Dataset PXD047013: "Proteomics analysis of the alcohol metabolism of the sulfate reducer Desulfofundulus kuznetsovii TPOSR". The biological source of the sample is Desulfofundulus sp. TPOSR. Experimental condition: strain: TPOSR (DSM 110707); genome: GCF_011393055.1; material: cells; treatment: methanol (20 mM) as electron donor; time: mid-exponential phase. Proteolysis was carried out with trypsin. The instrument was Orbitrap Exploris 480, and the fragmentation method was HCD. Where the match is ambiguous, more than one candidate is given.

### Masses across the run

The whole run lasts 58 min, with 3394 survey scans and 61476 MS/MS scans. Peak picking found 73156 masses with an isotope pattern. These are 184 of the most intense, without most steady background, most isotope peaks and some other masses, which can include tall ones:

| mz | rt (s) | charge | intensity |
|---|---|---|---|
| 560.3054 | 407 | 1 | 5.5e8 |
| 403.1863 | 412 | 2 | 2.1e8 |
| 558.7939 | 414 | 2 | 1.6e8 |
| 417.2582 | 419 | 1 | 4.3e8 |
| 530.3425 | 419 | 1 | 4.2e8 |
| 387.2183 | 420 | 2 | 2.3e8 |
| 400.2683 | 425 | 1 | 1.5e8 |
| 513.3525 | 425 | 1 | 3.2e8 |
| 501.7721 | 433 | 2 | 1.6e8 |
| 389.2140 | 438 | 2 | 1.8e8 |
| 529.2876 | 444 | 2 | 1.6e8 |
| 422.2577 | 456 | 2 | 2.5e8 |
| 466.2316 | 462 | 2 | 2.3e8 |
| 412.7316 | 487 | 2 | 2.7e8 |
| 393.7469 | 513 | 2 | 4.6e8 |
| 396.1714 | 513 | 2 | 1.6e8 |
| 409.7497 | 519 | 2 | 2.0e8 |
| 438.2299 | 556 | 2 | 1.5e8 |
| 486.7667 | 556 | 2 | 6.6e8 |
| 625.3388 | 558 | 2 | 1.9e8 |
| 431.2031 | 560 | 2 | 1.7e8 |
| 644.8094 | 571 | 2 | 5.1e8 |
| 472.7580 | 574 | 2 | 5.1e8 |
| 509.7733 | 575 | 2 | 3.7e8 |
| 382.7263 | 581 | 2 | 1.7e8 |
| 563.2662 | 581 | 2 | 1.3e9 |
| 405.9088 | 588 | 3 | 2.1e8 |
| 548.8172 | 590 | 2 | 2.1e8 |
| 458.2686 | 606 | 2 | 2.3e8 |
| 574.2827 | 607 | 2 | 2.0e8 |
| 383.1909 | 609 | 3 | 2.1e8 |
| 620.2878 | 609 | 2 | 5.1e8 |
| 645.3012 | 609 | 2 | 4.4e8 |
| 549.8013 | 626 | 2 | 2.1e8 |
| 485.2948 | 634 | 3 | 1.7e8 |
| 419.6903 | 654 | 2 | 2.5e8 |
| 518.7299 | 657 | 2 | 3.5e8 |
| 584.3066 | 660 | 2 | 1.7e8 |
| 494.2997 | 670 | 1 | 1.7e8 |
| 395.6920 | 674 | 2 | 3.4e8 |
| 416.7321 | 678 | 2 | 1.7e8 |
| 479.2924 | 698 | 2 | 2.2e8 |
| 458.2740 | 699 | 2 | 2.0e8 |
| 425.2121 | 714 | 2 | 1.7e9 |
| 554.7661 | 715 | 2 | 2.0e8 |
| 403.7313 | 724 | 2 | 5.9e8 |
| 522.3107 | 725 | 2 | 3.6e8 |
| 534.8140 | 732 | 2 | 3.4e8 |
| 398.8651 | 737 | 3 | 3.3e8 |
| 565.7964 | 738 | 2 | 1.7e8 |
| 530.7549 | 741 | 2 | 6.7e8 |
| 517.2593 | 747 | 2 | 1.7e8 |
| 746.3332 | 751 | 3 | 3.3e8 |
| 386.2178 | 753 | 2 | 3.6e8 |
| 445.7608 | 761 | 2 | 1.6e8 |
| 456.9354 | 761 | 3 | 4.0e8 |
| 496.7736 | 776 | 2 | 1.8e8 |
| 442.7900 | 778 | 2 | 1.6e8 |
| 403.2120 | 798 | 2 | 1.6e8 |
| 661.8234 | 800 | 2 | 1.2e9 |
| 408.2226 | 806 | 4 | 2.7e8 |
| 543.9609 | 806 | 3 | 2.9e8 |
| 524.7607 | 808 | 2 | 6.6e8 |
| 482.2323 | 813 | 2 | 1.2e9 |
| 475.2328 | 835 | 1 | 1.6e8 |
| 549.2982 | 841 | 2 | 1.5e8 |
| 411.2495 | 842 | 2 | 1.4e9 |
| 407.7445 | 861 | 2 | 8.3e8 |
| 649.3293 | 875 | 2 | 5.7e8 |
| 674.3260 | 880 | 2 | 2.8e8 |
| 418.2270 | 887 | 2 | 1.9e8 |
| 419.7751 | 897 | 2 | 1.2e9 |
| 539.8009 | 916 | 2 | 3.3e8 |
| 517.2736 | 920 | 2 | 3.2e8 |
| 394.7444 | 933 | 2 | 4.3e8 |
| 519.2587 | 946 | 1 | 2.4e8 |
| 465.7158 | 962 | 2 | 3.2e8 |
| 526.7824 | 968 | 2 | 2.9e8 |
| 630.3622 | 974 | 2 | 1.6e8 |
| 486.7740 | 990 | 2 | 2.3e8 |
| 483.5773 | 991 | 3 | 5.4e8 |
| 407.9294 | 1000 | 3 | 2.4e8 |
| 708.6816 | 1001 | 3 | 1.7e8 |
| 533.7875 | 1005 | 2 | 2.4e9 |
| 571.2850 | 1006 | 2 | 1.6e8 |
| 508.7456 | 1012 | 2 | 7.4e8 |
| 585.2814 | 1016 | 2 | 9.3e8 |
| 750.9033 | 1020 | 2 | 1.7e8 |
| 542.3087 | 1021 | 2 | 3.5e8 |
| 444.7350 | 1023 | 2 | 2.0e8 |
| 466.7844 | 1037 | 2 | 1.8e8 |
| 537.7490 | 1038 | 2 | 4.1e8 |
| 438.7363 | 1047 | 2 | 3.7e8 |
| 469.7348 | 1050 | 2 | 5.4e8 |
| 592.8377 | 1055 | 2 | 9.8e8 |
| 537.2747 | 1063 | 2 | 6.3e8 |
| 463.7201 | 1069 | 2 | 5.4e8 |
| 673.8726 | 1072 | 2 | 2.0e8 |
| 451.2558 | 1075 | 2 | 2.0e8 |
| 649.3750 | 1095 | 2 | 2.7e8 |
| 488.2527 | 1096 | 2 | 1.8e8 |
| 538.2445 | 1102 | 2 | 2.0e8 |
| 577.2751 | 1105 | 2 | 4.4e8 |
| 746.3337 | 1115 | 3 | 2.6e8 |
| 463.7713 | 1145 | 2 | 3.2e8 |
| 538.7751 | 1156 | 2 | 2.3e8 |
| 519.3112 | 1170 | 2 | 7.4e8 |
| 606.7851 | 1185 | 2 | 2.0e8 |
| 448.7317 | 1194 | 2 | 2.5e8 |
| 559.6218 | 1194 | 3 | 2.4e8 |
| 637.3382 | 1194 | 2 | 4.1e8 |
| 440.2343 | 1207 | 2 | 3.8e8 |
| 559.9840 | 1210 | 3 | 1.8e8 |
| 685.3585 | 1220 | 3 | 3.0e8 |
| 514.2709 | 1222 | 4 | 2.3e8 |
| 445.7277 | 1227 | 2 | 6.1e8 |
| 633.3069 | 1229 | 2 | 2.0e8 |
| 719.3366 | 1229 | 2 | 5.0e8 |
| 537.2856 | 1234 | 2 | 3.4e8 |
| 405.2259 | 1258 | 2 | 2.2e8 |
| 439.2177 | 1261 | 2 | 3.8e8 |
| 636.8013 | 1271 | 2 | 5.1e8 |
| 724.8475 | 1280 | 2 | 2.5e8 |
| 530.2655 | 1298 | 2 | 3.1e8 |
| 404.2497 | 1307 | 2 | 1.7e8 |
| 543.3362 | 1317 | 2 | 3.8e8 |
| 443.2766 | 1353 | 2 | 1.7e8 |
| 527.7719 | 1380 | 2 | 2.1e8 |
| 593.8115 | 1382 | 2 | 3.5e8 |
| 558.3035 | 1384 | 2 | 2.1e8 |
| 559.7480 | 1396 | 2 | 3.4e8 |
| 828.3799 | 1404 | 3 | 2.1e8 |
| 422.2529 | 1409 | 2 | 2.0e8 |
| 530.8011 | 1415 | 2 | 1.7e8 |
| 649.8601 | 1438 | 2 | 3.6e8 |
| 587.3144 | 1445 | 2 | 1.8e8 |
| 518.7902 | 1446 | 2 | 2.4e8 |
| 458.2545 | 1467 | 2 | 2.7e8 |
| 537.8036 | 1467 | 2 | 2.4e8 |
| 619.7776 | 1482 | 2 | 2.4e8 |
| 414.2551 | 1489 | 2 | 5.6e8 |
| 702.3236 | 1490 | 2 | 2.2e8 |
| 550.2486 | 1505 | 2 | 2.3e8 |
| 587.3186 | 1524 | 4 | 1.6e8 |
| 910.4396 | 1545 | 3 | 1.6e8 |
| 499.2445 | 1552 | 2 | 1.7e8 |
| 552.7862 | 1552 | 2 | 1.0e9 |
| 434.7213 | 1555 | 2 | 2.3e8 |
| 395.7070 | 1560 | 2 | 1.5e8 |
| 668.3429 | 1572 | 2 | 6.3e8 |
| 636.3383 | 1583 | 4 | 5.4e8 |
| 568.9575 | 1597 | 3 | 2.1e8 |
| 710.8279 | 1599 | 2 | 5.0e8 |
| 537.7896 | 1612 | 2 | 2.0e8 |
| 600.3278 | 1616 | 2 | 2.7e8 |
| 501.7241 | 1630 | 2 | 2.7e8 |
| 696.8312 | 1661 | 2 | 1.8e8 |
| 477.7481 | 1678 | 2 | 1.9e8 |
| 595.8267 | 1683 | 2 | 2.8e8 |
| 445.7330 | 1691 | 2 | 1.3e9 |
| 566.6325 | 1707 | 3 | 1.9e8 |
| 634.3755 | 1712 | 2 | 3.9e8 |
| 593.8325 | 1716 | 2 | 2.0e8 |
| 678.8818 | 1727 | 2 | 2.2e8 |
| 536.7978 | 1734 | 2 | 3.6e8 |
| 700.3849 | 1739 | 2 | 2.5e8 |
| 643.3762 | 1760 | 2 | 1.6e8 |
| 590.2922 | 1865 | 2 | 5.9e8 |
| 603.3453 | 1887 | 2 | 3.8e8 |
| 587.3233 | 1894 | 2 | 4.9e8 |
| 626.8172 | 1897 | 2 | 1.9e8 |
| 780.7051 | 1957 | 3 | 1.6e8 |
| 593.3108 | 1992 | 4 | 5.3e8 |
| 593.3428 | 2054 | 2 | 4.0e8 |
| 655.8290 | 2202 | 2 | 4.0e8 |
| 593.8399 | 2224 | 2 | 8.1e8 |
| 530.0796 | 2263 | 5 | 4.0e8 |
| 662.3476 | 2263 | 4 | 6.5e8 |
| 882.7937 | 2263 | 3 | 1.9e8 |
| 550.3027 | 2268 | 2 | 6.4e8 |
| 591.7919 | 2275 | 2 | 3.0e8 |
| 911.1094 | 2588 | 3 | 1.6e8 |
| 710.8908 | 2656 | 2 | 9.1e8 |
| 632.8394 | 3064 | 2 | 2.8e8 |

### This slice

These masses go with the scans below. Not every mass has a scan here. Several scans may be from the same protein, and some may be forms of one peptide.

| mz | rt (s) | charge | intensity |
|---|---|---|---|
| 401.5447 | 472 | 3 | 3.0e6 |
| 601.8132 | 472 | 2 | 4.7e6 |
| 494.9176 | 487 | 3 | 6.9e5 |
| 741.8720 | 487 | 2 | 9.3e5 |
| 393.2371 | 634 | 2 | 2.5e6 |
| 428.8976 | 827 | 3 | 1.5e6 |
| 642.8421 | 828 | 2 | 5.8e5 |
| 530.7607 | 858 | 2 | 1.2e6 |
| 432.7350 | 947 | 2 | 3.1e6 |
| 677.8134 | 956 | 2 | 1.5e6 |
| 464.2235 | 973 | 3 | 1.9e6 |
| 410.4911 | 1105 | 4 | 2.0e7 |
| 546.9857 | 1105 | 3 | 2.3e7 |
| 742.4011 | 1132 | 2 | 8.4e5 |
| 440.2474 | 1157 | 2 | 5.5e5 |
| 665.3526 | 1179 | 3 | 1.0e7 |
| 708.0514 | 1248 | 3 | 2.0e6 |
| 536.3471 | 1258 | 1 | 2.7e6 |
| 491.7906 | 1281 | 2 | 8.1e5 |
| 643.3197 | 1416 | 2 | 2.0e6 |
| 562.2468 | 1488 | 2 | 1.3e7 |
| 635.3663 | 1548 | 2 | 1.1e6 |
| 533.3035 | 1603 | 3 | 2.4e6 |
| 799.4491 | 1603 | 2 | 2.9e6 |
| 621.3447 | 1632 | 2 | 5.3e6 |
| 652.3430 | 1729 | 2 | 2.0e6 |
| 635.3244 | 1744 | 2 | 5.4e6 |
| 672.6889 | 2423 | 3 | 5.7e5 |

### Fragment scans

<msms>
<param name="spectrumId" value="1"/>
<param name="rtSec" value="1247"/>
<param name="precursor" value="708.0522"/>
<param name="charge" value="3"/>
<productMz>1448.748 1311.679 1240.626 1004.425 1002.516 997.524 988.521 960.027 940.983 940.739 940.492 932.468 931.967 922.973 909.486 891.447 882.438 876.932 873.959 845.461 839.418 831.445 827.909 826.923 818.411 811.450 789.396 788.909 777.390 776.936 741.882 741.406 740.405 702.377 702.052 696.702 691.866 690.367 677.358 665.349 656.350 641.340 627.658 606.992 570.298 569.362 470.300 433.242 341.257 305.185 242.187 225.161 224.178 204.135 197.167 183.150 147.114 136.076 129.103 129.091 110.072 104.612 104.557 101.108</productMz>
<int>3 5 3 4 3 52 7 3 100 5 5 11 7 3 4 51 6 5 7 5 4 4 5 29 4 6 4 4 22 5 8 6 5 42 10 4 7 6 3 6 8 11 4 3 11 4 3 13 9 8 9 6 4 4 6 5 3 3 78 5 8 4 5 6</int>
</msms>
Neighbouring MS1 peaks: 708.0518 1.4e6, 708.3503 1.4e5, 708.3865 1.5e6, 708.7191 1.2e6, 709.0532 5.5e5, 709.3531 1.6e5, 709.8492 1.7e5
Assigned peaks: 101.108 -> a1, 110.072 -> immonium H, 129.103 -> y1-H2O, 147.114 -> y1, 204.135 -> y2, 224.178 -> b2-H2O, 225.161 -> b2-NH3, 242.187 -> b2, 305.185 -> y3, 341.257 -> b3, 433.242 -> y5, 470.300 -> b4, 569.362 -> b5, 570.298 -> y6, 627.658 -> y19³⁺, 641.340 -> y7, 656.350 -> b12²⁺, 665.349 -> y20³⁺, 677.358 -> y14²⁺, 691.866 -> b13²⁺, 702.052 -> precursor-H2O³⁺, 702.377 -> precursor-NH3³⁺, 740.405 -> y8, 741.406 -> b14²⁺, 741.882 -> y15²⁺, 776.936 -> b15²⁺, 777.390 -> y16²⁺, 811.450 -> y9, 818.411 -> y17-NH3²⁺, 826.923 -> y17²⁺, 845.461 -> b16²⁺, 873.959 -> b17²⁺, 882.438 -> y18-H2O²⁺, 891.447 -> y18²⁺, 909.486 -> b18²⁺, 931.967 -> y19-H2O²⁺, 932.468 -> y19-NH3²⁺, 940.492 -> y10, 940.983 -> y19²⁺, 988.521 -> b20²⁺, 997.524 -> y20²⁺, 1311.679 -> b12
Putative peptide: KLVEVAEREGAEAVAHGATGK, probability 99%
Protein: Argininosuccinate synthase (argG, A0A1M6J1U4, Desulfofundulus thermosubterraneus)

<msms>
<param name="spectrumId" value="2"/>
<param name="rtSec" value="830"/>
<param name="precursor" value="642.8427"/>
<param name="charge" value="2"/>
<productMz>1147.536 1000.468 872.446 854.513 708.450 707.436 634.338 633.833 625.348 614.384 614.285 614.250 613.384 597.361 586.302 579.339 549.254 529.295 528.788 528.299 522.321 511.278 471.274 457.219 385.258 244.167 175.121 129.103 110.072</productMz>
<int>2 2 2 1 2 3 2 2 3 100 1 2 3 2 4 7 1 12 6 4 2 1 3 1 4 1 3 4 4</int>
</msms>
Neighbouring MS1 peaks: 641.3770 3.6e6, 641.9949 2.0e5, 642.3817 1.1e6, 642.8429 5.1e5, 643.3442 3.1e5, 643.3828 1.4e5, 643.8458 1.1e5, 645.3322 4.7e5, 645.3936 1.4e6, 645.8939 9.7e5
Assigned peaks: 110.072 -> immonium H, 175.121 -> y1, 385.258 -> y3, 471.274 -> y8²⁺, 522.321 -> y4, 528.788 -> y9²⁺, 579.339 -> y5, 586.302 -> y10²⁺, 633.833 -> precursor-H2O²⁺, 634.338 -> precursor-NH3²⁺, 707.436 -> y6, 854.513 -> y7
Putative peptide: LDDSFKGHPLR, probability 99%
Protein: NADH-quinone oxidoreductase subunit C (SAMN02745219_02981, A0A1M6KVJ9, Desulfofundulus thermosubterraneus)

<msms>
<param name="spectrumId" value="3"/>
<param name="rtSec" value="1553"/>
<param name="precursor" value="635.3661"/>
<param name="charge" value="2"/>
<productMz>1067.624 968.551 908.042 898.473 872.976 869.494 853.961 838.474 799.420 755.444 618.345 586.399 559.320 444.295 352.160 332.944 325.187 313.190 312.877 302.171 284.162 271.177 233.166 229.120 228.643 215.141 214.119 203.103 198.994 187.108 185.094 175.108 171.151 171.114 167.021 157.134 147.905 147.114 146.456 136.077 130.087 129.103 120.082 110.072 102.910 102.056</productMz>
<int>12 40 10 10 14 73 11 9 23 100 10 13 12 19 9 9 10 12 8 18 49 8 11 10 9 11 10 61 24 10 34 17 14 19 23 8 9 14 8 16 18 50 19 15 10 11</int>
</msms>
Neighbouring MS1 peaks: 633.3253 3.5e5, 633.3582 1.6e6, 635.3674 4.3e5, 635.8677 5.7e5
Assigned peaks: 171.114 -> internal-IG, 175.108 -> a2, 185.094 -> b2-H2O, 203.103 -> b2, 214.119 -> internal-VN, 229.120 -> internal-DI, 284.162 -> b3-H2O, 302.171 -> b3, 313.190 -> internal-VVN, 444.295 -> y4, 559.320 -> y5, 755.444 -> y7, 869.494 -> y8, 968.551 -> y9, 1067.624 -> y10
Putative peptide: TTVVNPVDIGVR, probability 99%
Protein: FAD-dependent protein C-terminal domain-containing protein (SAMN02745219_00819, A0A1M6D481, Desulfofundulus thermosubterraneus)

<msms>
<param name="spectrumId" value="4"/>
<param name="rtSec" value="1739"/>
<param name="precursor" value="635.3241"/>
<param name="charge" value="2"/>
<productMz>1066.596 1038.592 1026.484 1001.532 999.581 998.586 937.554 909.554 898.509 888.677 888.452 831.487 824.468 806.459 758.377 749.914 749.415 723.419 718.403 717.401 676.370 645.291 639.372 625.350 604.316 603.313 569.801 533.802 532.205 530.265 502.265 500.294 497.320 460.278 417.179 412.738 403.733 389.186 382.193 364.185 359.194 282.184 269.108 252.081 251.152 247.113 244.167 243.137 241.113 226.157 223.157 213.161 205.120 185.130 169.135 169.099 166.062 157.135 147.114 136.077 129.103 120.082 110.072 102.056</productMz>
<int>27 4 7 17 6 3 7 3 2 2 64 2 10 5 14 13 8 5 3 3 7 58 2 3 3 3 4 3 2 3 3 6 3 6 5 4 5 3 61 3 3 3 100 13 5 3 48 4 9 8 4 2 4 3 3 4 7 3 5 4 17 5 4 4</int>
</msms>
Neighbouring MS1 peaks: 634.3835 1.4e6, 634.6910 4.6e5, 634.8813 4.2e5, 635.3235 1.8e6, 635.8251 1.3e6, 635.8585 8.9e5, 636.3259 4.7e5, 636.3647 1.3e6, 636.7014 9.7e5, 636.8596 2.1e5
Assigned peaks: 110.072 -> immonium H, 120.082 -> immonium F, 129.103 -> y1-H2O, 147.114 -> y1, 223.157 -> internal-HI-CO, 226.157 -> y2-H2O, 241.113 -> a2, 244.167 -> y2, 251.152 -> internal-HI, 269.108 -> b2, 359.194 -> y3, 364.185 -> b3-H2O, 382.193 -> b3, 417.179 -> internal-PDGF, 530.265 -> internal-PDGFL, 569.801 -> y10²⁺, 645.291 -> internal-PDGFLD, 676.370 -> y6, 888.452 -> y8, 1001.532 -> y9, 1026.484 -> b9
Putative peptide: MHIPDGFLDPK, probability 99%
Protein: Cobalamin biosynthesis protein CbiM (GFC01_16740, A0A6N7IW95, Desulfofundulus thermobenzoicus)

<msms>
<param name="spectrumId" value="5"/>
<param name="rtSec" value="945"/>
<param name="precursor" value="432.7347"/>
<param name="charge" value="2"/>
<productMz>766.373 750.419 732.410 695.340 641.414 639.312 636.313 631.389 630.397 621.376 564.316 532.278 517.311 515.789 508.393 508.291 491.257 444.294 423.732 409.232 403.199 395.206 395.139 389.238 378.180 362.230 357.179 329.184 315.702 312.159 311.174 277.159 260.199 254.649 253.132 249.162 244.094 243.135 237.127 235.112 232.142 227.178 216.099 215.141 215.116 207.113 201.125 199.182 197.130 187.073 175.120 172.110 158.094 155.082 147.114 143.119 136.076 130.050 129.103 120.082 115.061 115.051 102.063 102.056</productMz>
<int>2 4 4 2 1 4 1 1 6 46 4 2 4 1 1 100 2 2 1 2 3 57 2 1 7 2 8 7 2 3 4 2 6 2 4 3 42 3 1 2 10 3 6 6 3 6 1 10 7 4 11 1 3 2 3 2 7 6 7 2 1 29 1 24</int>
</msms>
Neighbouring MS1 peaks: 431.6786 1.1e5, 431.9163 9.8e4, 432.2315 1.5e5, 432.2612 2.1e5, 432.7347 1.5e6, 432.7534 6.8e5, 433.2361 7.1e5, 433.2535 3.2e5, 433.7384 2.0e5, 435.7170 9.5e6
Assigned peaks: 102.056 -> immonium E, 115.051 -> b2, 136.076 -> immonium Y, 158.094 -> y1-NH3, 175.120 -> y1, 187.073 -> internal-GE, 199.182 -> internal-II-CO, 215.116 -> y2-NH3, 215.141 -> internal-EI-CO, 216.099 -> a3, 227.178 -> internal-II, 232.142 -> y2, 243.135 -> internal-EI, 244.094 -> b3, 254.649 -> y4²⁺, 329.184 -> a4, 357.179 -> b4, 378.180 -> y3-NH3, 395.206 -> y3, 423.732 -> precursor-H2O²⁺, 508.291 -> y4, 621.376 -> y5, 732.410 -> y6-H2O, 750.419 -> y6
Putative peptide: GGEIIYGR, probability 99%
Protein: FAD-dependent protein C-terminal domain-containing protein (SAMN02745219_00819, A0A1M6D481, Desulfofundulus thermosubterraneus)

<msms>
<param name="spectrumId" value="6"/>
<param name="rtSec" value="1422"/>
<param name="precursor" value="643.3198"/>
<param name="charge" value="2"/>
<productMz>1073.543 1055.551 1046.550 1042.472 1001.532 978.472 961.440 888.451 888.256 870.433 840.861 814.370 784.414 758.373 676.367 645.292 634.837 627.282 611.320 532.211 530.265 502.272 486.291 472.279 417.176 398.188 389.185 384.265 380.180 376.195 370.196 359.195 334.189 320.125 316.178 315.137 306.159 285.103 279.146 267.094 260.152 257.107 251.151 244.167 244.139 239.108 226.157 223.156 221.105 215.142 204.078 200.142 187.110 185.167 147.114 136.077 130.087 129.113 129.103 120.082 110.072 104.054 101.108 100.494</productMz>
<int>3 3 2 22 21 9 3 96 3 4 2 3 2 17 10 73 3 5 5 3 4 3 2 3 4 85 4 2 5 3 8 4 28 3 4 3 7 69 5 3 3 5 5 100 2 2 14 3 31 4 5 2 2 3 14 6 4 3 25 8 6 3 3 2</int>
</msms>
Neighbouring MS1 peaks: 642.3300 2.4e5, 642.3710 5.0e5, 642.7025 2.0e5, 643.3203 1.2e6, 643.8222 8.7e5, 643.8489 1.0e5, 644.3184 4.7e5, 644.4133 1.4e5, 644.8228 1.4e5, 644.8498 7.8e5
Against scan 4, this peptide measures about 15.99 Da heavier. Recurring here: scan 4's y1, y2, y3, y6, y8 and y9. Shifted by that mass: scan 4's b2 to 285.103, b3 to 398.188, b9 to 1042.472.
Assigned peaks: 101.108 -> immonium K, 104.054 -> immonium M, 110.072 -> immonium H, 120.082 -> immonium F, 129.103 -> y1-H2O, 130.087 -> y1-NH3, 147.114 -> y1, 221.105 -> b2-CH4SO, 223.156 -> internal-HI-CO, 226.157 -> y2-H2O, 244.167 -> y2, 251.151 -> internal-HI, 257.107 -> a2, 267.094 -> b2-H2O, 285.103 -> b2, 320.125 -> internal-DGF, 334.189 -> b3-CH4SO, 359.195 -> y3, 370.196 -> a3, 380.180 -> b3-H2O, 398.188 -> b3, 417.176 -> internal-PDGF, 472.279 -> y4, 530.265 -> internal-PDGFL, 611.320 -> precursor-CH4SO²⁺, 645.292 -> internal-PDGFLD, 676.367 -> y6, 870.433 -> y8-H2O, 888.451 -> y8, 978.472 -> b9-CH4SO, 1001.532 -> y9, 1042.472 -> b9
Putative peptide: M(+15.99)HIPDGFLDPK, probability 98%
Protein: Cobalamin biosynthesis protein CbiM (GFC01_16740, A0A6N7IW95, Desulfofundulus thermobenzoicus)

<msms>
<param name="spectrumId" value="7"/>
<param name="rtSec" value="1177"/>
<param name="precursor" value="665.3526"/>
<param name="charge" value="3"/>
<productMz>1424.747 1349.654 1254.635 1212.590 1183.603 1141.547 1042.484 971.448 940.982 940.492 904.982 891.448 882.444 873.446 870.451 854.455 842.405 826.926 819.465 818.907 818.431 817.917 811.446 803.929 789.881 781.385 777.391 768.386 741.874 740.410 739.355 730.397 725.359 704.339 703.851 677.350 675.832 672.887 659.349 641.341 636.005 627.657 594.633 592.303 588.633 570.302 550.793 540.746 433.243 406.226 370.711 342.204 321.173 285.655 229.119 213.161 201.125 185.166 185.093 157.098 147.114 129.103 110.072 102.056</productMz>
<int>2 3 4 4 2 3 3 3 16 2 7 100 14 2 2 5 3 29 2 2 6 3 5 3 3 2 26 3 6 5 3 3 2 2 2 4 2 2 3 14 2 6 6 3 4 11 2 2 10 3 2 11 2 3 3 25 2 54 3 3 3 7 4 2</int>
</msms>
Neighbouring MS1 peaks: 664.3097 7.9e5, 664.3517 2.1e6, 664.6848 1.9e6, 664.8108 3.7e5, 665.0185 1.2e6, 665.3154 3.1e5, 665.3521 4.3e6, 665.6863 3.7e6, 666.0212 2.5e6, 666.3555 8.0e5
Relative to scan 1, this peptide measures about 128.10 Da lighter. Recurring here: that scan's y9, y10, y15²⁺, y16²⁺, y17²⁺, y18²⁺, y19²⁺ and y19³⁺. Shifted by that mass, divided by the ion's charge: scan 1's b3 to 213.161 (b2 here), b4 to 342.204 (b3 here), b12 to 1183.603 (b11 here), b12²⁺ to 592.303 (b11²⁺ here).
Assigned peaks: 102.056 -> immonium E, 110.072 -> immonium H, 129.103 -> y1-H2O, 147.114 -> y1, 185.166 -> a2, 201.125 -> internal-VE-CO, 213.161 -> b2, 229.119 -> internal-VE, 285.655 -> y6²⁺, 321.173 -> y7²⁺, 342.204 -> b3, 370.711 -> y8²⁺, 406.226 -> y9²⁺, 433.243 -> y5, 570.302 -> y6, 592.303 -> b11²⁺, 594.633 -> y18³⁺, 627.657 -> y19³⁺, 641.341 -> y7, 659.349 -> precursor-H2O³⁺, 740.410 -> y8, 741.874 -> y15²⁺, 768.386 -> y16-H2O²⁺, 777.391 -> y16²⁺, 811.446 -> y9, 817.917 -> y17-H2O²⁺, 826.926 -> y17²⁺, 882.444 -> y18-H2O²⁺, 891.448 -> y18²⁺, 940.492 -> y10, 940.982 -> y19²⁺, 1183.603 -> b11, 1254.635 -> b12, 1424.747 -> b14
Putative peptide: LVEVAEREGAEAVAHGATGK, probability 99%
Protein: Argininosuccinate synthase (argG, A0A1M6J1U4, Desulfofundulus thermosubterraneus)

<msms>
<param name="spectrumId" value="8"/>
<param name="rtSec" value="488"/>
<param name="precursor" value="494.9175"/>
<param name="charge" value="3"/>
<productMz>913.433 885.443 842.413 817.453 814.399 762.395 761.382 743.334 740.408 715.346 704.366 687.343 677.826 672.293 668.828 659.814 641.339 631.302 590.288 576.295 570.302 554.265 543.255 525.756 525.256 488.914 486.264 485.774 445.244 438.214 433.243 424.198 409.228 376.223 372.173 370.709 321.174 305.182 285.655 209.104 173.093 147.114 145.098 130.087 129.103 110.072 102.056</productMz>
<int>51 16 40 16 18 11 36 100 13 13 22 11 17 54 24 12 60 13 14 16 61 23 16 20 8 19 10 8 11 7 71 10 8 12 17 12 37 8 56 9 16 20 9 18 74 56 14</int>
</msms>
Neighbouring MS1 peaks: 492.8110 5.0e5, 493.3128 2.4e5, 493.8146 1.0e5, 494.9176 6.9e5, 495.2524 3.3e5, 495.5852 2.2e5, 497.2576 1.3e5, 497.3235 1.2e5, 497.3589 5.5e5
Relative to scan 7, this peptide measures about 511.31 Da lighter. Recurring here: scan 7's y1, y5, y6, y6²⁺, y7, y7²⁺, y8 and y8²⁺. Shifted by that mass: scan 7's b11 to 672.293 (b6 here), b12 to 743.334 (b7 here), b14 to 913.433 (b9 here).
Assigned peaks: 102.056 -> a1, 110.072 -> immonium H, 129.103 -> y1-H2O, 130.087 -> y1-NH3, 145.098 -> internal-AT-CO, 147.114 -> y1, 173.093 -> internal-AT, 209.104 -> internal-AH, 285.655 -> y6²⁺, 305.182 -> y3, 321.174 -> y7²⁺, 370.709 -> y8²⁺, 372.173 -> b7²⁺, 376.223 -> y4, 433.243 -> y5, 488.914 -> precursor-H2O³⁺, 525.756 -> b10²⁺, 543.255 -> b5, 554.265 -> b11²⁺, 570.302 -> y6, 590.288 -> y13-H2O²⁺, 631.302 -> b13-H2O²⁺, 641.339 -> y7, 659.814 -> b14-H2O²⁺, 668.828 -> b14²⁺, 672.293 -> b6, 715.346 -> a7, 740.408 -> y8, 743.334 -> b7, 842.413 -> b8, 885.443 -> a9, 913.433 -> b9
Putative peptide: EREGAEAVAHGATGK, probability 99%
Protein: Argininosuccinate synthase (argG, A0A1M6J1U4, Desulfofundulus thermosubterraneus)

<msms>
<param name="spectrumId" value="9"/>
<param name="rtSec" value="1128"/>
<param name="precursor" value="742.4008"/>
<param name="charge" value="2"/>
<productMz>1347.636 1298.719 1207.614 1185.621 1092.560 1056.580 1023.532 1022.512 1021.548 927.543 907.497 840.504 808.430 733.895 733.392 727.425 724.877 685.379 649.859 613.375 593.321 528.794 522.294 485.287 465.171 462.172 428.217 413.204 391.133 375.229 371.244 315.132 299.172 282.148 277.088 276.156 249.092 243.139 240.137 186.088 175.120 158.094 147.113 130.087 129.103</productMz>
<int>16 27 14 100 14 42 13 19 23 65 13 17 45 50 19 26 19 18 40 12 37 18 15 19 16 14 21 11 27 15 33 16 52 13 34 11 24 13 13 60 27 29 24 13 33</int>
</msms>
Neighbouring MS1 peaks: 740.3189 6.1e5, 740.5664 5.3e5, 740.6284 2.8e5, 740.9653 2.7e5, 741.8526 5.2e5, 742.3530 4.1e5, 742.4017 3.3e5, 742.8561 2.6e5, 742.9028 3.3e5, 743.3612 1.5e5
Assigned peaks: 158.094 -> a2, 175.120 -> y1, 186.088 -> b2, 282.148 -> b3-NH3, 299.172 -> b3, 371.244 -> y3, 428.217 -> b4, 485.287 -> y4, 528.794 -> y9²⁺, 593.321 -> y10²⁺, 613.375 -> y5, 649.859 -> y11²⁺, 685.379 -> y12²⁺, 727.425 -> y6, 733.392 -> precursor-H2O²⁺, 733.895 -> precursor-NH3²⁺, 840.504 -> y7, 927.543 -> y8, 1056.580 -> y9, 1185.621 -> y10, 1298.719 -> y11
Putative peptide: NALEESLNKNPVR, probability 99%
Protein: Anti-sigma F factor antagonist (SAMN02745219_01976, A0A1M6HDD7, Desulfofundulus thermosubterraneus)

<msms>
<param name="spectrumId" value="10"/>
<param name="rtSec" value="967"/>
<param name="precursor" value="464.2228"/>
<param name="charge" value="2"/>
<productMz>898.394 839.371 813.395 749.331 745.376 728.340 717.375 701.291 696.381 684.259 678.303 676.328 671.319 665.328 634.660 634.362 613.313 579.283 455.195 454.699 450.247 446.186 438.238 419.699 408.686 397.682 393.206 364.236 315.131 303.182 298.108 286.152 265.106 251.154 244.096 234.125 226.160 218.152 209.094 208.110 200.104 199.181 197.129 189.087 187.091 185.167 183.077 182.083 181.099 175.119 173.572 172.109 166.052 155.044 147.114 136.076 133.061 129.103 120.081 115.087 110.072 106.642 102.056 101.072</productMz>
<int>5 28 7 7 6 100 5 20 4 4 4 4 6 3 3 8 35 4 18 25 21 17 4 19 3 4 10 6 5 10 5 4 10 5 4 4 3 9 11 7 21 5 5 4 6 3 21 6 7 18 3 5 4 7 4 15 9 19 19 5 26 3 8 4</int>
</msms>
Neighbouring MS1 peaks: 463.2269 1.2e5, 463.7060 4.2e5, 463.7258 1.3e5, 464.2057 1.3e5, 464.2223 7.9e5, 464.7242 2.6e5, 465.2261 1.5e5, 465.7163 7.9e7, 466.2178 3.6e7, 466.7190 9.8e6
Assigned peaks: 101.072 -> immonium Q, 120.081 -> immonium F, 136.076 -> immonium Y, 172.109 -> a2, 175.119 -> y1, 183.077 -> b2-NH3, 200.104 -> b2, 244.096 -> internal-QD, 286.152 -> y2-NH3, 298.108 -> b3-NH3, 303.182 -> y2, 315.131 -> b3, 419.699 -> y6-H2O²⁺, 450.247 -> y3, 613.313 -> y4, 728.340 -> y5, 839.371 -> y6-NH3
Putative peptide: AQDYFQR, probability 85%
Protein: Protein GrpE (grpE, A0A6N7IP04, Desulfofundulus thermobenzoicus)

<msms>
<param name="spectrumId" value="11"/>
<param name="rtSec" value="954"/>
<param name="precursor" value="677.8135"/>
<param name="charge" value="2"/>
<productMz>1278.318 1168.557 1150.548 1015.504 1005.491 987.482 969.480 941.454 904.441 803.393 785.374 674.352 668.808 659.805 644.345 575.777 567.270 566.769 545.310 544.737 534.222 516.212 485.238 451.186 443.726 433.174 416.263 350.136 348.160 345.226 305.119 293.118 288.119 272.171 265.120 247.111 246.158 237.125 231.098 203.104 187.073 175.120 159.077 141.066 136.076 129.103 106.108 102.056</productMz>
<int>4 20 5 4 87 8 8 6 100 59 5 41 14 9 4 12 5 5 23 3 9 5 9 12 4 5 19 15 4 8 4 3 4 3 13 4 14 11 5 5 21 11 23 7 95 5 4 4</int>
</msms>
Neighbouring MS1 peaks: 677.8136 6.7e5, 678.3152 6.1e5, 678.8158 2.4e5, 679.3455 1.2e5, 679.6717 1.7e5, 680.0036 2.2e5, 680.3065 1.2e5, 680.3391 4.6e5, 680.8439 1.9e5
Assigned peaks: 102.056 -> immonium E, 136.076 -> immonium Y, 159.077 -> a2, 175.120 -> y1, 187.073 -> b2, 203.104 -> internal-TT, 231.098 -> internal-TE, 237.125 -> internal-YT-CO, 246.158 -> y2, 247.111 -> internal-YT-H2O, 265.120 -> internal-YT, 293.118 -> internal-EY, 345.226 -> y3, 350.136 -> b3, 416.263 -> y4, 433.174 -> b4-H2O, 451.186 -> b4, 534.222 -> b5-H2O, 545.310 -> y5, 575.777 -> y10-H2O²⁺, 668.808 -> precursor-H2O²⁺, 674.352 -> y6, 803.393 -> y7, 904.441 -> y8, 987.482 -> y9-H2O, 1005.491 -> y9, 1150.548 -> y10-H2O, 1168.557 -> y10
Putative peptide: GEYTTEEEAVAR, probability 99%
Protein: Anti-sigma F factor antagonist (SAMN02745219_01976, A0A1M6HDD7, Desulfofundulus thermosubterraneus)

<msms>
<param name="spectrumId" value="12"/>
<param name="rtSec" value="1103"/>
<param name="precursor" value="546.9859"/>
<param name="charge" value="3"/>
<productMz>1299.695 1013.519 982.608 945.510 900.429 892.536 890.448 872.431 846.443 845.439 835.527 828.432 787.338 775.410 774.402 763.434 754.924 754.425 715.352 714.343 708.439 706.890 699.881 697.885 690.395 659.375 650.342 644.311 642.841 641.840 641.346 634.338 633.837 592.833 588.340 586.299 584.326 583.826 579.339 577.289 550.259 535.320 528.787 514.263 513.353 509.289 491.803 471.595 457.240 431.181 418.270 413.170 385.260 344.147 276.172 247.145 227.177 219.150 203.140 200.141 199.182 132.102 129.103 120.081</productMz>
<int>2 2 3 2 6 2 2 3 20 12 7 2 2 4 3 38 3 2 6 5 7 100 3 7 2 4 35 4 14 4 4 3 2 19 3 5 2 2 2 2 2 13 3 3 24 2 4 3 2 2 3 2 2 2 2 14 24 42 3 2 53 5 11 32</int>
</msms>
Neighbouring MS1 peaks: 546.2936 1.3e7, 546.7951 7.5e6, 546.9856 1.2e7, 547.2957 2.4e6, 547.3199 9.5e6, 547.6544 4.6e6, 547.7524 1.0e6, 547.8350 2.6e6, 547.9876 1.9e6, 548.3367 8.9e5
Assigned peaks: 120.081 -> immonium F, 129.103 -> y1-H2O, 199.182 -> a2, 200.141 -> y3-NH3²⁺, 227.177 -> b2, 276.172 -> internal-FK, 344.147 -> internal-LDD, 418.270 -> y7²⁺, 431.181 -> internal-LDDS, 471.595 -> y12³⁺, 491.803 -> y8²⁺, 509.289 -> y13³⁺, 513.353 -> y4, 535.320 -> y9²⁺, 583.826 -> y10-H2O²⁺, 584.326 -> y10-NH3²⁺, 592.833 -> y10²⁺, 641.346 -> y11-H2O²⁺, 641.840 -> y11-NH3²⁺, 650.342 -> y11²⁺, 697.885 -> y12-H2O²⁺, 706.890 -> y12²⁺, 754.425 -> y13-H2O²⁺, 754.924 -> y13-NH3²⁺, 763.434 -> y13²⁺, 835.527 -> y7, 982.608 -> y8, 1299.695 -> y11
Putative peptide: ILLDDSFKGHPLRK, probability 99%
Protein: NADH-quinone oxidoreductase subunit C (SAMN02745219_02981, A0A1M6KVJ9, Desulfofundulus thermosubterraneus)

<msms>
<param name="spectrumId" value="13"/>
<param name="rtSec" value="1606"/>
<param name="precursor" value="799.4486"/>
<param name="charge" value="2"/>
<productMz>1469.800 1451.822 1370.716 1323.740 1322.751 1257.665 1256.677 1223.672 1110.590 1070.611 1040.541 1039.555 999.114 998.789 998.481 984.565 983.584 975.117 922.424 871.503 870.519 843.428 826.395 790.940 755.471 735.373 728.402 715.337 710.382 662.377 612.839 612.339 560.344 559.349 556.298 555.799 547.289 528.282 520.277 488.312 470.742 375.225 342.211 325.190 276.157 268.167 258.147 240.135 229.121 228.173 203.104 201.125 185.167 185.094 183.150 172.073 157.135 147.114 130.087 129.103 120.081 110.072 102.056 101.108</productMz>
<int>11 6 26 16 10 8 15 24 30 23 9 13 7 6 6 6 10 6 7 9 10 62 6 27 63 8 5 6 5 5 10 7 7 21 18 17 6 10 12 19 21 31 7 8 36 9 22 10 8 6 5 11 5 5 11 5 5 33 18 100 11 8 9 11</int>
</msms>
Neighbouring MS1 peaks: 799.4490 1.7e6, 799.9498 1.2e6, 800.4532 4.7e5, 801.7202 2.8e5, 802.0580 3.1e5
Assigned peaks: 101.108 -> a1, 102.056 -> immonium E, 129.103 -> y1-H2O, 130.087 -> y1-NH3, 147.114 -> y1, 172.073 -> internal-NG, 201.125 -> internal-SL, 228.173 -> b2, 229.121 -> internal-LD, 258.147 -> y2-H2O, 268.167 -> internal-PVA, 276.157 -> y2, 325.190 -> b3-NH3, 342.211 -> b3, 375.225 -> y3, 470.742 -> b9²⁺, 488.312 -> y4, 520.277 -> b10²⁺, 528.282 -> b5, 547.289 -> b11-NH3²⁺, 555.799 -> b11²⁺, 556.298 -> b11²⁺ 13C, 559.349 -> y5, 612.339 -> b12²⁺, 612.839 -> b12²⁺ 13C, 710.382 -> b7-H2O, 728.402 -> b7, 755.471 -> y7, 790.940 -> precursor-NH3²⁺, 826.395 -> b8-NH3, 843.428 -> b8, 983.584 -> y9, 1039.555 -> b10, 1070.611 -> y10, 1110.590 -> b11, 1223.672 -> b12, 1256.677 -> y12, 1322.751 -> b13, 1370.716 -> y13, 1469.800 -> y14
Putative peptide: KVNGESLDPVALVEK, probability 99%
Protein: Argininosuccinate synthase (argG, A0A1M6J1U4, Desulfofundulus thermosubterraneus)

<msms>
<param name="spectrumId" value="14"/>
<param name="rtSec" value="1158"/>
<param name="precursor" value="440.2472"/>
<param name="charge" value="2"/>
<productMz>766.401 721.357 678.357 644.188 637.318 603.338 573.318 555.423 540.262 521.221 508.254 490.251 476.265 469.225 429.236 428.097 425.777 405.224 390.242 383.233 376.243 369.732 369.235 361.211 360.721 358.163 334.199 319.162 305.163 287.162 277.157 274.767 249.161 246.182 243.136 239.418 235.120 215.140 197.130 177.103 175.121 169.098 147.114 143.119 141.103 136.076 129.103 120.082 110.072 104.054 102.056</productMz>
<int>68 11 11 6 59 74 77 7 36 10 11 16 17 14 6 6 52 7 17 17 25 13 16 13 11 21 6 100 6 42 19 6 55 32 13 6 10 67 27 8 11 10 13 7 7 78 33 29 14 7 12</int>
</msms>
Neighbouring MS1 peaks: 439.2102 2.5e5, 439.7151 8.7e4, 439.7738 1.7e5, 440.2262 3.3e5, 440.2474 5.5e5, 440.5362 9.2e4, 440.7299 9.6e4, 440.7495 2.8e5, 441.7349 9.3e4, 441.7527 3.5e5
Assigned peaks: 102.056 -> immonium E, 129.103 -> y1-H2O, 136.076 -> immonium Y, 147.114 -> y1, 246.182 -> y2, 249.161 -> a2, 277.157 -> b2, 358.163 -> internal-IED, 361.211 -> y3, 390.242 -> b3, 490.251 -> y4, 603.338 -> y5, 766.401 -> y6
Putative peptide: IYIEDVK, probability 95%
Protein: Argininosuccinate synthase (argG, A0A1M6J1U4, Desulfofundulus thermosubterraneus)

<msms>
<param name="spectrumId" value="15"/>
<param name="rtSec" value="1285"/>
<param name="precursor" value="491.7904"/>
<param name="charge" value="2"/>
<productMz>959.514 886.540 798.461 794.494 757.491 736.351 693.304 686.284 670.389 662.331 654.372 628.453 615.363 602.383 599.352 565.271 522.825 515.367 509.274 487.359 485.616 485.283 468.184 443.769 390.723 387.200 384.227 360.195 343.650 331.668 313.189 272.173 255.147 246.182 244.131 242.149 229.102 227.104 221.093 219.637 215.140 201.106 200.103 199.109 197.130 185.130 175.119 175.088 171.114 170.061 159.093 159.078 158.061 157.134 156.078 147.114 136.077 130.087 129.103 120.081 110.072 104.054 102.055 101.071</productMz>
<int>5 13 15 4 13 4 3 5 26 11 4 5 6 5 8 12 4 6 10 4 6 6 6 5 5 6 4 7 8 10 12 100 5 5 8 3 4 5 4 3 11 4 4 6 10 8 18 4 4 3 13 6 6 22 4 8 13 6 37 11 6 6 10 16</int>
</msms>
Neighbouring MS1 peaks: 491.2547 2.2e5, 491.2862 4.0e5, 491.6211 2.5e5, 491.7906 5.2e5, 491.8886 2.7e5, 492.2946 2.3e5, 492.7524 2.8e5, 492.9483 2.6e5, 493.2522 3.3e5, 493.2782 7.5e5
Assigned peaks: 101.071 -> immonium Q, 157.134 -> a2, 175.119 -> y1, 185.130 -> b2, 255.147 -> y2-NH3, 272.173 -> y2, 313.189 -> b3, 384.227 -> b4, 387.200 -> y3, 390.723 -> y7-H2O²⁺, 599.352 -> y5, 670.389 -> y6, 798.461 -> y7
Putative peptide: ALQAVLDPR, probability 99%
Protein: Type-4 uracil-DNA glycosylase (GFC01_14770, A0A6N7IVF1, Desulfofundulus thermobenzoicus)

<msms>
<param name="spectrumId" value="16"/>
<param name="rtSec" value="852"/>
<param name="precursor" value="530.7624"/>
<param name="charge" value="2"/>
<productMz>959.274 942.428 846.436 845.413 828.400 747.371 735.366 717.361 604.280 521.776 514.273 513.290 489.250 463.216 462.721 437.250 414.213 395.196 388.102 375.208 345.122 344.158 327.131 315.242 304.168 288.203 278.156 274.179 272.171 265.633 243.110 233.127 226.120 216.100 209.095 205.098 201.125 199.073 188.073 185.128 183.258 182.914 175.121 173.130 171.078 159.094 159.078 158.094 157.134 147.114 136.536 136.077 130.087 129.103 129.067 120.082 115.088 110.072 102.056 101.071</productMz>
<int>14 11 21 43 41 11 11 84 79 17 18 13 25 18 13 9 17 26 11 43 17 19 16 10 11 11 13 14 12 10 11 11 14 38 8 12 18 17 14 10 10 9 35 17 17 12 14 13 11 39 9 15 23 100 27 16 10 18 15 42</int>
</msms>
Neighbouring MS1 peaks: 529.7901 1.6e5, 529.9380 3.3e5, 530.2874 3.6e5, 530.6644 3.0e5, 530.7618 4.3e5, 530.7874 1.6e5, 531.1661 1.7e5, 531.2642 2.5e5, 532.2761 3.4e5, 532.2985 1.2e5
Assigned peaks: 101.071 -> immonium Q, 129.103 -> y1-H2O, 130.087 -> y1-NH3, 147.114 -> y1, 199.073 -> b2-NH3, 216.100 -> b2, 243.110 -> internal-NQ, 278.156 -> y2, 327.131 -> b3-NH3, 344.158 -> b3, 375.208 -> y3, 414.213 -> y7-H2O²⁺, 489.250 -> y4, 604.280 -> y5, 717.361 -> y6, 828.400 -> y7-NH3, 845.413 -> y7, 942.428 -> y8-NH3
Putative peptide: TNQLDNPMK, probability 99%
Protein: Large ribosomal subunit protein uL29 (rpmC, A0A1M6G8I7, Desulfofundulus thermosubterraneus)

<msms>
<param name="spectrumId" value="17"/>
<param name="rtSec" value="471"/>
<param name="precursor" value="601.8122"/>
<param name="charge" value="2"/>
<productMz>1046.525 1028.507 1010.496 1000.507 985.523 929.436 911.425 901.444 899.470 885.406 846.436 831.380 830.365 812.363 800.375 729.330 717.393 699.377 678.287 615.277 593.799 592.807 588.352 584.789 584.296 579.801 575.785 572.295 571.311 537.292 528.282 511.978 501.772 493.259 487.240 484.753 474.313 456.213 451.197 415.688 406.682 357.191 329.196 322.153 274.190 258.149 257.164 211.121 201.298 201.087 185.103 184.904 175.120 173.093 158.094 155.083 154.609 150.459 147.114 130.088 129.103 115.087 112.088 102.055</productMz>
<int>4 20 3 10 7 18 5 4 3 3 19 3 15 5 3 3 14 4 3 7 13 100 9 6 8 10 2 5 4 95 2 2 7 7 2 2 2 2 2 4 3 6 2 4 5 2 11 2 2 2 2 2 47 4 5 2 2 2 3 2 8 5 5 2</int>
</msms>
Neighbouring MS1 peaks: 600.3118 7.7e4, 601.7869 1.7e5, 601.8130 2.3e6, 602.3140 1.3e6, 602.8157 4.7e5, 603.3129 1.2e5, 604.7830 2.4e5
Assigned peaks: 102.055 -> a1, 112.088 -> immonium R-NH3, 158.094 -> y1-NH3, 173.093 -> a2, 175.120 -> y1, 201.087 -> b2, 257.164 -> y2-NH3, 274.190 -> y2, 329.196 -> a3, 357.191 -> b3, 406.682 -> b7-H2O²⁺, 415.688 -> b7²⁺, 456.213 -> b8-H2O²⁺, 474.313 -> y4, 493.259 -> y8-NH3²⁺, 501.772 -> y8²⁺, 528.282 -> y9-H2O²⁺, 537.292 -> y9²⁺, 588.352 -> y5, 592.807 -> precursor-H2O²⁺, 615.277 -> b5, 699.377 -> y6-H2O, 717.393 -> y6, 729.330 -> b6, 812.363 -> b7-H2O, 830.365 -> b7, 846.436 -> y7, 901.444 -> a8, 911.425 -> b8-H2O, 929.436 -> b8, 985.523 -> y8-NH3, 1000.507 -> a9, 1010.496 -> b9-H2O, 1028.507 -> b9
Putative peptide: EAREENTVVR, probability 99%
Protein: a variant or close relative of 3-deoxy-D-arabinoheptulosonate-7-phosphate synthase (SAMN02745219_00384, A0A1M6BBX5, Desulfofundulus thermosubterraneus)

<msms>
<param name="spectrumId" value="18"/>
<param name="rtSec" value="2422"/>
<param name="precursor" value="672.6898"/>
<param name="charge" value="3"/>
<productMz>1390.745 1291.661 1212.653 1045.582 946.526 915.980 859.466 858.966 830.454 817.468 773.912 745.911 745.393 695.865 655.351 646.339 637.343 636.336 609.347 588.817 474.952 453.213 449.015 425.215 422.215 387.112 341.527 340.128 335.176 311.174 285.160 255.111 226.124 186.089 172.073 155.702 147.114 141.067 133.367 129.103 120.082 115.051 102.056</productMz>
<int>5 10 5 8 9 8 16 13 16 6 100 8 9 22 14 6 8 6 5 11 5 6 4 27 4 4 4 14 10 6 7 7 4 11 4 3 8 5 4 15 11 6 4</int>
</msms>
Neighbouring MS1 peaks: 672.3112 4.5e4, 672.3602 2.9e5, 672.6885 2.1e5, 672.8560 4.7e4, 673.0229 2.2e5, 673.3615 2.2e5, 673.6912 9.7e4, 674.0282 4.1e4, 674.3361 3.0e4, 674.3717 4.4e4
Assigned peaks: 102.056 -> immonium E, 115.051 -> b2, 129.103 -> y1-H2O, 147.114 -> y1, 172.073 -> internal-NG, 186.089 -> b3, 285.160 -> internal-NGI, 335.176 -> y3, 340.128 -> b5-NH3, 453.213 -> b6-NH3, 588.817 -> y10²⁺, 646.339 -> y11²⁺, 695.865 -> y12²⁺, 745.393 -> y13²⁺, 773.912 -> y14²⁺, 817.468 -> y7, 830.454 -> y15²⁺, 858.966 -> y16²⁺, 859.466 -> y16²⁺ 13C, 915.980 -> y17²⁺, 946.526 -> y8, 1045.582 -> y9, 1291.661 -> y11, 1390.745 -> y12
Putative peptide: GGANGIGVVDMVENRLVGMK, probability 99%
Protein: Argininosuccinate synthase (argG, A0A1M6J1U4, Desulfofundulus thermosubterraneus)

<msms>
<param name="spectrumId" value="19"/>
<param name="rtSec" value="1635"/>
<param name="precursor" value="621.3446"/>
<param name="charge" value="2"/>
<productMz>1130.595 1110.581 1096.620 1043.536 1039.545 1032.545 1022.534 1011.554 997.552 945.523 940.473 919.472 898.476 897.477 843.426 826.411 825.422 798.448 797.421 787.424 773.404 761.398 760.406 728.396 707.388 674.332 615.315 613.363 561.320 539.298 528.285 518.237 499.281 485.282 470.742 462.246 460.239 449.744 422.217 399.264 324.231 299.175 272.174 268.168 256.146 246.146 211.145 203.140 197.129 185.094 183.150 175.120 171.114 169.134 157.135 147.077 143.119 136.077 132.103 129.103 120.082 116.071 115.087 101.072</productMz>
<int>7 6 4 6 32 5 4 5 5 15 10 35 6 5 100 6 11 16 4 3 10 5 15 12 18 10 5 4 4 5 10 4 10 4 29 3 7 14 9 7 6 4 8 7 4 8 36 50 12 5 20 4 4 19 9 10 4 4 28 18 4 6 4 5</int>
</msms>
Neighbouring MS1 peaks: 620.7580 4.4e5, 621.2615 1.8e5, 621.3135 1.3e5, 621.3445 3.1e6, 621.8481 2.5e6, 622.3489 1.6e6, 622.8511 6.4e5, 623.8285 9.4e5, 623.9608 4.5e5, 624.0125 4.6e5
Relative to scan 13, the neutral mass is about 356.21 Da lighter. Recurring here: scan 13's b5, b7, b8, b9²⁺, b10 and b11. Moved by the same mass: scan 13's y4 to 132.103 (y1 here), y5 to 203.140 (y2 here), y7 to 399.264 (y4 here).
Assigned peaks: 132.103 -> y1, 143.119 -> internal-VA-CO, 169.134 -> internal-PV-CO, 171.114 -> internal-VA, 197.129 -> internal-PV, 203.140 -> y2, 211.145 -> b2-NH3, 268.168 -> internal-PVA, 399.264 -> y4, 422.217 -> b8²⁺, 470.742 -> b9²⁺, 528.285 -> b5, 615.315 -> b6, 728.396 -> b7, 825.422 -> b8-H2O, 826.411 -> b8-NH3, 843.426 -> b8, 940.473 -> b9, 1011.554 -> a10, 1022.534 -> b10-NH3, 1039.545 -> b10, 1110.581 -> b11
Putative peptide: KVNGESLDPVAL, probability 99%
Protein: Argininosuccinate synthase (argG, A0A1M6J1U4, Desulfofundulus thermosubterraneus)

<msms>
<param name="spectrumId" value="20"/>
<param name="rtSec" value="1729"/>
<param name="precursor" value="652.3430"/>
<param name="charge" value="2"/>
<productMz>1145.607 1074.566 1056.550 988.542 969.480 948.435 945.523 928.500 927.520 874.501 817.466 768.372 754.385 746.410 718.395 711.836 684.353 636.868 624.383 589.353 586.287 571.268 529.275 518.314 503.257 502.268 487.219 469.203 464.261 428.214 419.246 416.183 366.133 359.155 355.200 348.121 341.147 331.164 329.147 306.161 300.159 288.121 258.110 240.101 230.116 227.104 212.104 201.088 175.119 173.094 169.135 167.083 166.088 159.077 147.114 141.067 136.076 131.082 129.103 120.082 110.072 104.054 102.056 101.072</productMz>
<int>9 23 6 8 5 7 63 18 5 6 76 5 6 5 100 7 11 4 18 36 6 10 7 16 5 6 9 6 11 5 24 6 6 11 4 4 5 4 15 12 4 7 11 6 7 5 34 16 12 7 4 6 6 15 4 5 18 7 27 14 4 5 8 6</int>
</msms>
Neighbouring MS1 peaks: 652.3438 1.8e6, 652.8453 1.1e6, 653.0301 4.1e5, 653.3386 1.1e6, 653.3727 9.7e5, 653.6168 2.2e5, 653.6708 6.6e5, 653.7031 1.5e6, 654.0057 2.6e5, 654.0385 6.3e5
Assigned peaks: 101.072 -> immonium Q, 102.056 -> immonium E, 104.054 -> immonium M, 131.082 -> a2, 141.067 -> b2-H2O, 159.077 -> b2, 173.094 -> internal-AE-CO, 175.119 -> y1, 201.088 -> internal-AE, 212.104 -> b3-H2O, 230.116 -> b3, 240.101 -> internal-EQ-H2O, 258.110 -> internal-EQ, 288.121 -> internal-SAE, 300.159 -> internal-VEA, 306.161 -> y2, 329.147 -> internal-AEQ, 331.164 -> a4, 341.147 -> b4-H2O, 359.155 -> b4, 416.183 -> internal-SAEQ, 419.246 -> y3, 428.214 -> internal-AEQV, 464.261 -> y8-H2O²⁺, 469.203 -> b5-H2O, 487.219 -> b5, 518.314 -> y4, 529.275 -> y9-NH3²⁺, 586.287 -> b6, 589.353 -> y5, 718.395 -> y6, 817.466 -> y7, 927.520 -> y8-H2O, 928.500 -> y8-NH3, 945.523 -> y8, 1056.550 -> y9-H2O, 1074.566 -> y9, 1145.607 -> y10
Putative peptide: ASAEQVEAVIMR, probability 99%
Protein: 3-deoxy-D-arabinoheptulosonate-7-phosphate synthase (SAMN02745219_00384, A0A1M6BBX5, Desulfofundulus thermosubterraneus)

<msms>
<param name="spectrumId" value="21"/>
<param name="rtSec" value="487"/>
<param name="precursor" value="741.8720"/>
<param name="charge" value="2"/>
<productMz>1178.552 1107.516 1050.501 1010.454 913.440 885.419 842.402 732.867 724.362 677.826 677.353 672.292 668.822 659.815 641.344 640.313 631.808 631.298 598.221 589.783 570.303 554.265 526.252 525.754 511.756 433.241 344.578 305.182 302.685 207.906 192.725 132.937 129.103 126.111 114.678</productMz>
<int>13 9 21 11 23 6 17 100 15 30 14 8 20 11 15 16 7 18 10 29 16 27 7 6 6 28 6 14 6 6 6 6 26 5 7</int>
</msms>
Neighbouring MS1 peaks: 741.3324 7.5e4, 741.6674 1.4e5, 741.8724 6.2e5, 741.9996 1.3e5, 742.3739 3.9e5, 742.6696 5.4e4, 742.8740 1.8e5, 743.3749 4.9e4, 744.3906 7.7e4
The same neutral mass as scan 8, at another charge and at about the same time. Recurring here: that scan's b9, b10²⁺, b11²⁺, b14²⁺, y3, y5, y6 and y7.
Assigned peaks: 129.103 -> y1-H2O, 305.182 -> y3, 433.241 -> y5, 525.754 -> b10²⁺, 526.252 -> b10²⁺ 13C, 554.265 -> b11²⁺, 570.303 -> y6, 589.783 -> b12²⁺, 631.298 -> b13-H2O²⁺, 640.313 -> b13²⁺, 641.344 -> y7, 659.815 -> b14-H2O²⁺, 668.822 -> b14²⁺, 672.292 -> b6, 677.353 -> y14²⁺, 732.867 -> precursor-H2O²⁺, 842.402 -> b8, 913.440 -> b9, 1050.501 -> b10, 1107.516 -> b11, 1178.552 -> b12
Putative peptide: EREGAEAVAHGATGK, probability 99%
Protein: Argininosuccinate synthase (argG, A0A1M6J1U4, Desulfofundulus thermosubterraneus)

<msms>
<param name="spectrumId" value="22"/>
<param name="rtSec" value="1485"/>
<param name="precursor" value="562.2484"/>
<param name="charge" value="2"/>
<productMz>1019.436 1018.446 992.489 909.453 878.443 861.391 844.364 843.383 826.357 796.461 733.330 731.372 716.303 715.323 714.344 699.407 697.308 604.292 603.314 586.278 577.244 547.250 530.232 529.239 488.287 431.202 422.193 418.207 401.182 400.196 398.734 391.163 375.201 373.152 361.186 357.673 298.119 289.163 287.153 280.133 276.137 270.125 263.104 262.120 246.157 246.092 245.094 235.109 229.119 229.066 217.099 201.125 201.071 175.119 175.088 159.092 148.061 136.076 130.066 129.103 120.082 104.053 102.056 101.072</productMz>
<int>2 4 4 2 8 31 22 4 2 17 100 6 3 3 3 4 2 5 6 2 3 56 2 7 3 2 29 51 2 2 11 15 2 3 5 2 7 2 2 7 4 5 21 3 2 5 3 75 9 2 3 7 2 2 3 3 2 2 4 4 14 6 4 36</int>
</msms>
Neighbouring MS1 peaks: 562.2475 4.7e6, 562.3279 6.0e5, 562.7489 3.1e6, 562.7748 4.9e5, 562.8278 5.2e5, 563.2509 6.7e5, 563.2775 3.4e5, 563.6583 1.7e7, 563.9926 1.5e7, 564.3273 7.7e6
Assigned peaks: 101.072 -> immonium Q, 102.056 -> immonium E, 120.082 -> immonium F, 148.061 -> y1, 159.092 -> immonium W, 235.109 -> a2, 245.094 -> b2-H2O, 263.104 -> b2, 276.137 -> internal-FQ, 361.186 -> y3, 373.152 -> b3-H2O, 391.163 -> b3, 400.196 -> y4-H2O, 401.182 -> y4-NH3, 418.207 -> y4, 422.193 -> y7-H2O²⁺, 431.202 -> y7²⁺, 529.239 -> y5-H2O, 547.250 -> y5, 577.244 -> b4, 715.323 -> y6-H2O, 716.303 -> y6-NH3, 733.330 -> y6, 843.383 -> y7-H2O, 844.364 -> y7-NH3, 861.391 -> y7
Putative peptide: DFQWEGGRE, probability 99%
Protein: NADH-quinone oxidoreductase subunit C (SAMN02745219_02981, A0A1M6KVJ9, Desulfofundulus thermosubterraneus)

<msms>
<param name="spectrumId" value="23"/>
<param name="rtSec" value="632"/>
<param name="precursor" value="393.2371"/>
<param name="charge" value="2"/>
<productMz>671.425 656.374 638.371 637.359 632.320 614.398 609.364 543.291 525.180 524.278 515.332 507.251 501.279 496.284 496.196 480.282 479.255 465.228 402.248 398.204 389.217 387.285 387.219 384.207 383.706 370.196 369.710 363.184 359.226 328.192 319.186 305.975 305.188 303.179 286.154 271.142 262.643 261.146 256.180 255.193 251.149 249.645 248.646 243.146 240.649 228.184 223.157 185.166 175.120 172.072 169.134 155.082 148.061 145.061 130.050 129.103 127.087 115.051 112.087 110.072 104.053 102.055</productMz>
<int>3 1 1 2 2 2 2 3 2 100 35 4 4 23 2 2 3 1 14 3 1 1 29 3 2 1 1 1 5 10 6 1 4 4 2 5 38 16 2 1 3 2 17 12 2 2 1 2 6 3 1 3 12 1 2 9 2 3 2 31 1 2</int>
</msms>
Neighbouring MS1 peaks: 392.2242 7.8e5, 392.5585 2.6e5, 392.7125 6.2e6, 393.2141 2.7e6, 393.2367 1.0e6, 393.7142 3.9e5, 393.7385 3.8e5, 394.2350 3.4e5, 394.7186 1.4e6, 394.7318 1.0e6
Assigned peaks: 112.087 -> immonium R-NH3, 115.051 -> b2, 172.072 -> b3, 175.120 -> y1, 243.146 -> a4, 271.142 -> b4, 286.154 -> y2-NH3, 303.179 -> y2, 402.248 -> y3, 515.332 -> y4, 614.398 -> y5, 671.425 -> y6
Putative peptide: GGGVIVQR, probability 99%
Protein: FAD-dependent protein C-terminal domain-containing protein (SAMN02745219_00819, A0A1M6D481, Desulfofundulus thermosubterraneus)

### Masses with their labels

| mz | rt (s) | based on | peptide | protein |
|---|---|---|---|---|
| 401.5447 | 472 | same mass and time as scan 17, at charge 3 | EAREENTVVR | a variant or close relative of 3-deoxy-D-arabinoheptulosonate-7-phosphate synthase (A0A1M6BBX5) |
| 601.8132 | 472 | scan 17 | EAREENTVVR | a variant or close relative of 3-deoxy-D-arabinoheptulosonate-7-phosphate synthase (A0A1M6BBX5) |
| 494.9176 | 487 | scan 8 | EREGAEAVAHGATGK | argG |
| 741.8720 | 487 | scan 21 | EREGAEAVAHGATGK | argG |
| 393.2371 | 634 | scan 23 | GGGVIVQR | FAD-dependent protein C-terminal domain-containing protein (A0A1M6D481) |
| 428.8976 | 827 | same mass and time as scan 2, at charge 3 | LDDSFKGHPLR | NADH-quinone oxidoreductase subunit C (A0A1M6KVJ9) |
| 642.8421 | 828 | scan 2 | LDDSFKGHPLR | NADH-quinone oxidoreductase subunit C (A0A1M6KVJ9) |
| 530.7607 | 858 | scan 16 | TNQLDNPMK | rpmC |
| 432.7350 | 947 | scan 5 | GGEIIYGR | FAD-dependent protein C-terminal domain-containing protein (A0A1M6D481) |
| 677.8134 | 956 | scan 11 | GEYTTEEEAVAR | Anti-sigma F factor antagonist (A0A1M6HDD7) |
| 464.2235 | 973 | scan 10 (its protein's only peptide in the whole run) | AQDYFQR | grpE (rests on one peptide) |
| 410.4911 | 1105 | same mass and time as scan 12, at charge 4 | ILLDDSFKGHPLRK | NADH-quinone oxidoreductase subunit C (A0A1M6KVJ9) |
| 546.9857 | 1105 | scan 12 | ILLDDSFKGHPLRK | NADH-quinone oxidoreductase subunit C (A0A1M6KVJ9) |
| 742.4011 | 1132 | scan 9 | NALEESLNKNPVR | Anti-sigma F factor antagonist (A0A1M6HDD7) |
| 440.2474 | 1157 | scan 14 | IYIEDVK | argG |
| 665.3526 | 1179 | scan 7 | LVEVAEREGAEAVAHGATGK | argG |
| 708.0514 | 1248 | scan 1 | KLVEVAEREGAEAVAHGATGK | argG |
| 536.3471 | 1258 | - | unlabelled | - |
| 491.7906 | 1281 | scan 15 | ALQAVLDPR | Type-4 uracil-DNA glycosylase (A0A6N7IVF1) |
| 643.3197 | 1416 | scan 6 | M(+15.99)HIPDGFLDPK | Cobalamin biosynthesis protein CbiM (A0A6N7IW95) |
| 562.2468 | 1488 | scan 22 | DFQWEGGRE | NADH-quinone oxidoreductase subunit C (A0A1M6KVJ9) |
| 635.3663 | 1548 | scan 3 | TTVVNPVDIGVR | FAD-dependent protein C-terminal domain-containing protein (A0A1M6D481) |
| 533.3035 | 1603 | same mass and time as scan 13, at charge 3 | KVNGESLDPVALVEK | argG |
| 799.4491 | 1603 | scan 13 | KVNGESLDPVALVEK | argG |
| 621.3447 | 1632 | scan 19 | KVNGESLDPVAL | argG |
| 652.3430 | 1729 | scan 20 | ASAEQVEAVIMR | 3-deoxy-D-arabinoheptulosonate-7-phosphate synthase (A0A1M6BBX5) |
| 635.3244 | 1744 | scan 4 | MHIPDGFLDPK | Cobalamin biosynthesis protein CbiM (A0A6N7IW95) |
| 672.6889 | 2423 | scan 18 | GGANGIGVVDMVENRLVGMK | argG |

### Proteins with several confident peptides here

- Scans 1, 7, 8, 13, 14, 18, 19 and 21: 7 peptides of Argininosuccinate synthase (argG, A0A1M6J1U4, Desulfofundulus thermosubterraneus). These scans cover residues 57-63, 99-119, 228-242 and 247-266 of its 403 residues.
- Scans 2, 12 and 22: 3 peptides of NADH-quinone oxidoreductase subunit C (SAMN02745219_02981, A0A1M6KVJ9, Desulfofundulus thermosubterraneus). These scans cover residues 130-152 of its 152 residues.
- Scans 3, 5 and 23: 3 peptides of FAD-dependent protein C-terminal domain-containing protein (SAMN02745219_00819, A0A1M6D481, Desulfofundulus thermosubterraneus). These scans cover residues 194-201, 225-236 and 334-341 of its 465 residues.
- Scans 9 and 11: 2 peptides of Anti-sigma F factor antagonist (SAMN02745219_01976, A0A1M6HDD7, Desulfofundulus thermosubterraneus). These scans cover residues 31-43 and 100-111 of its 113 residues.
- Scans 17 and 20: 2 peptides of 3-deoxy-D-arabinoheptulosonate-7-phosphate synthase (SAMN02745219_00384, A0A1M6BBX5, Desulfofundulus thermosubterraneus) or of its close relatives.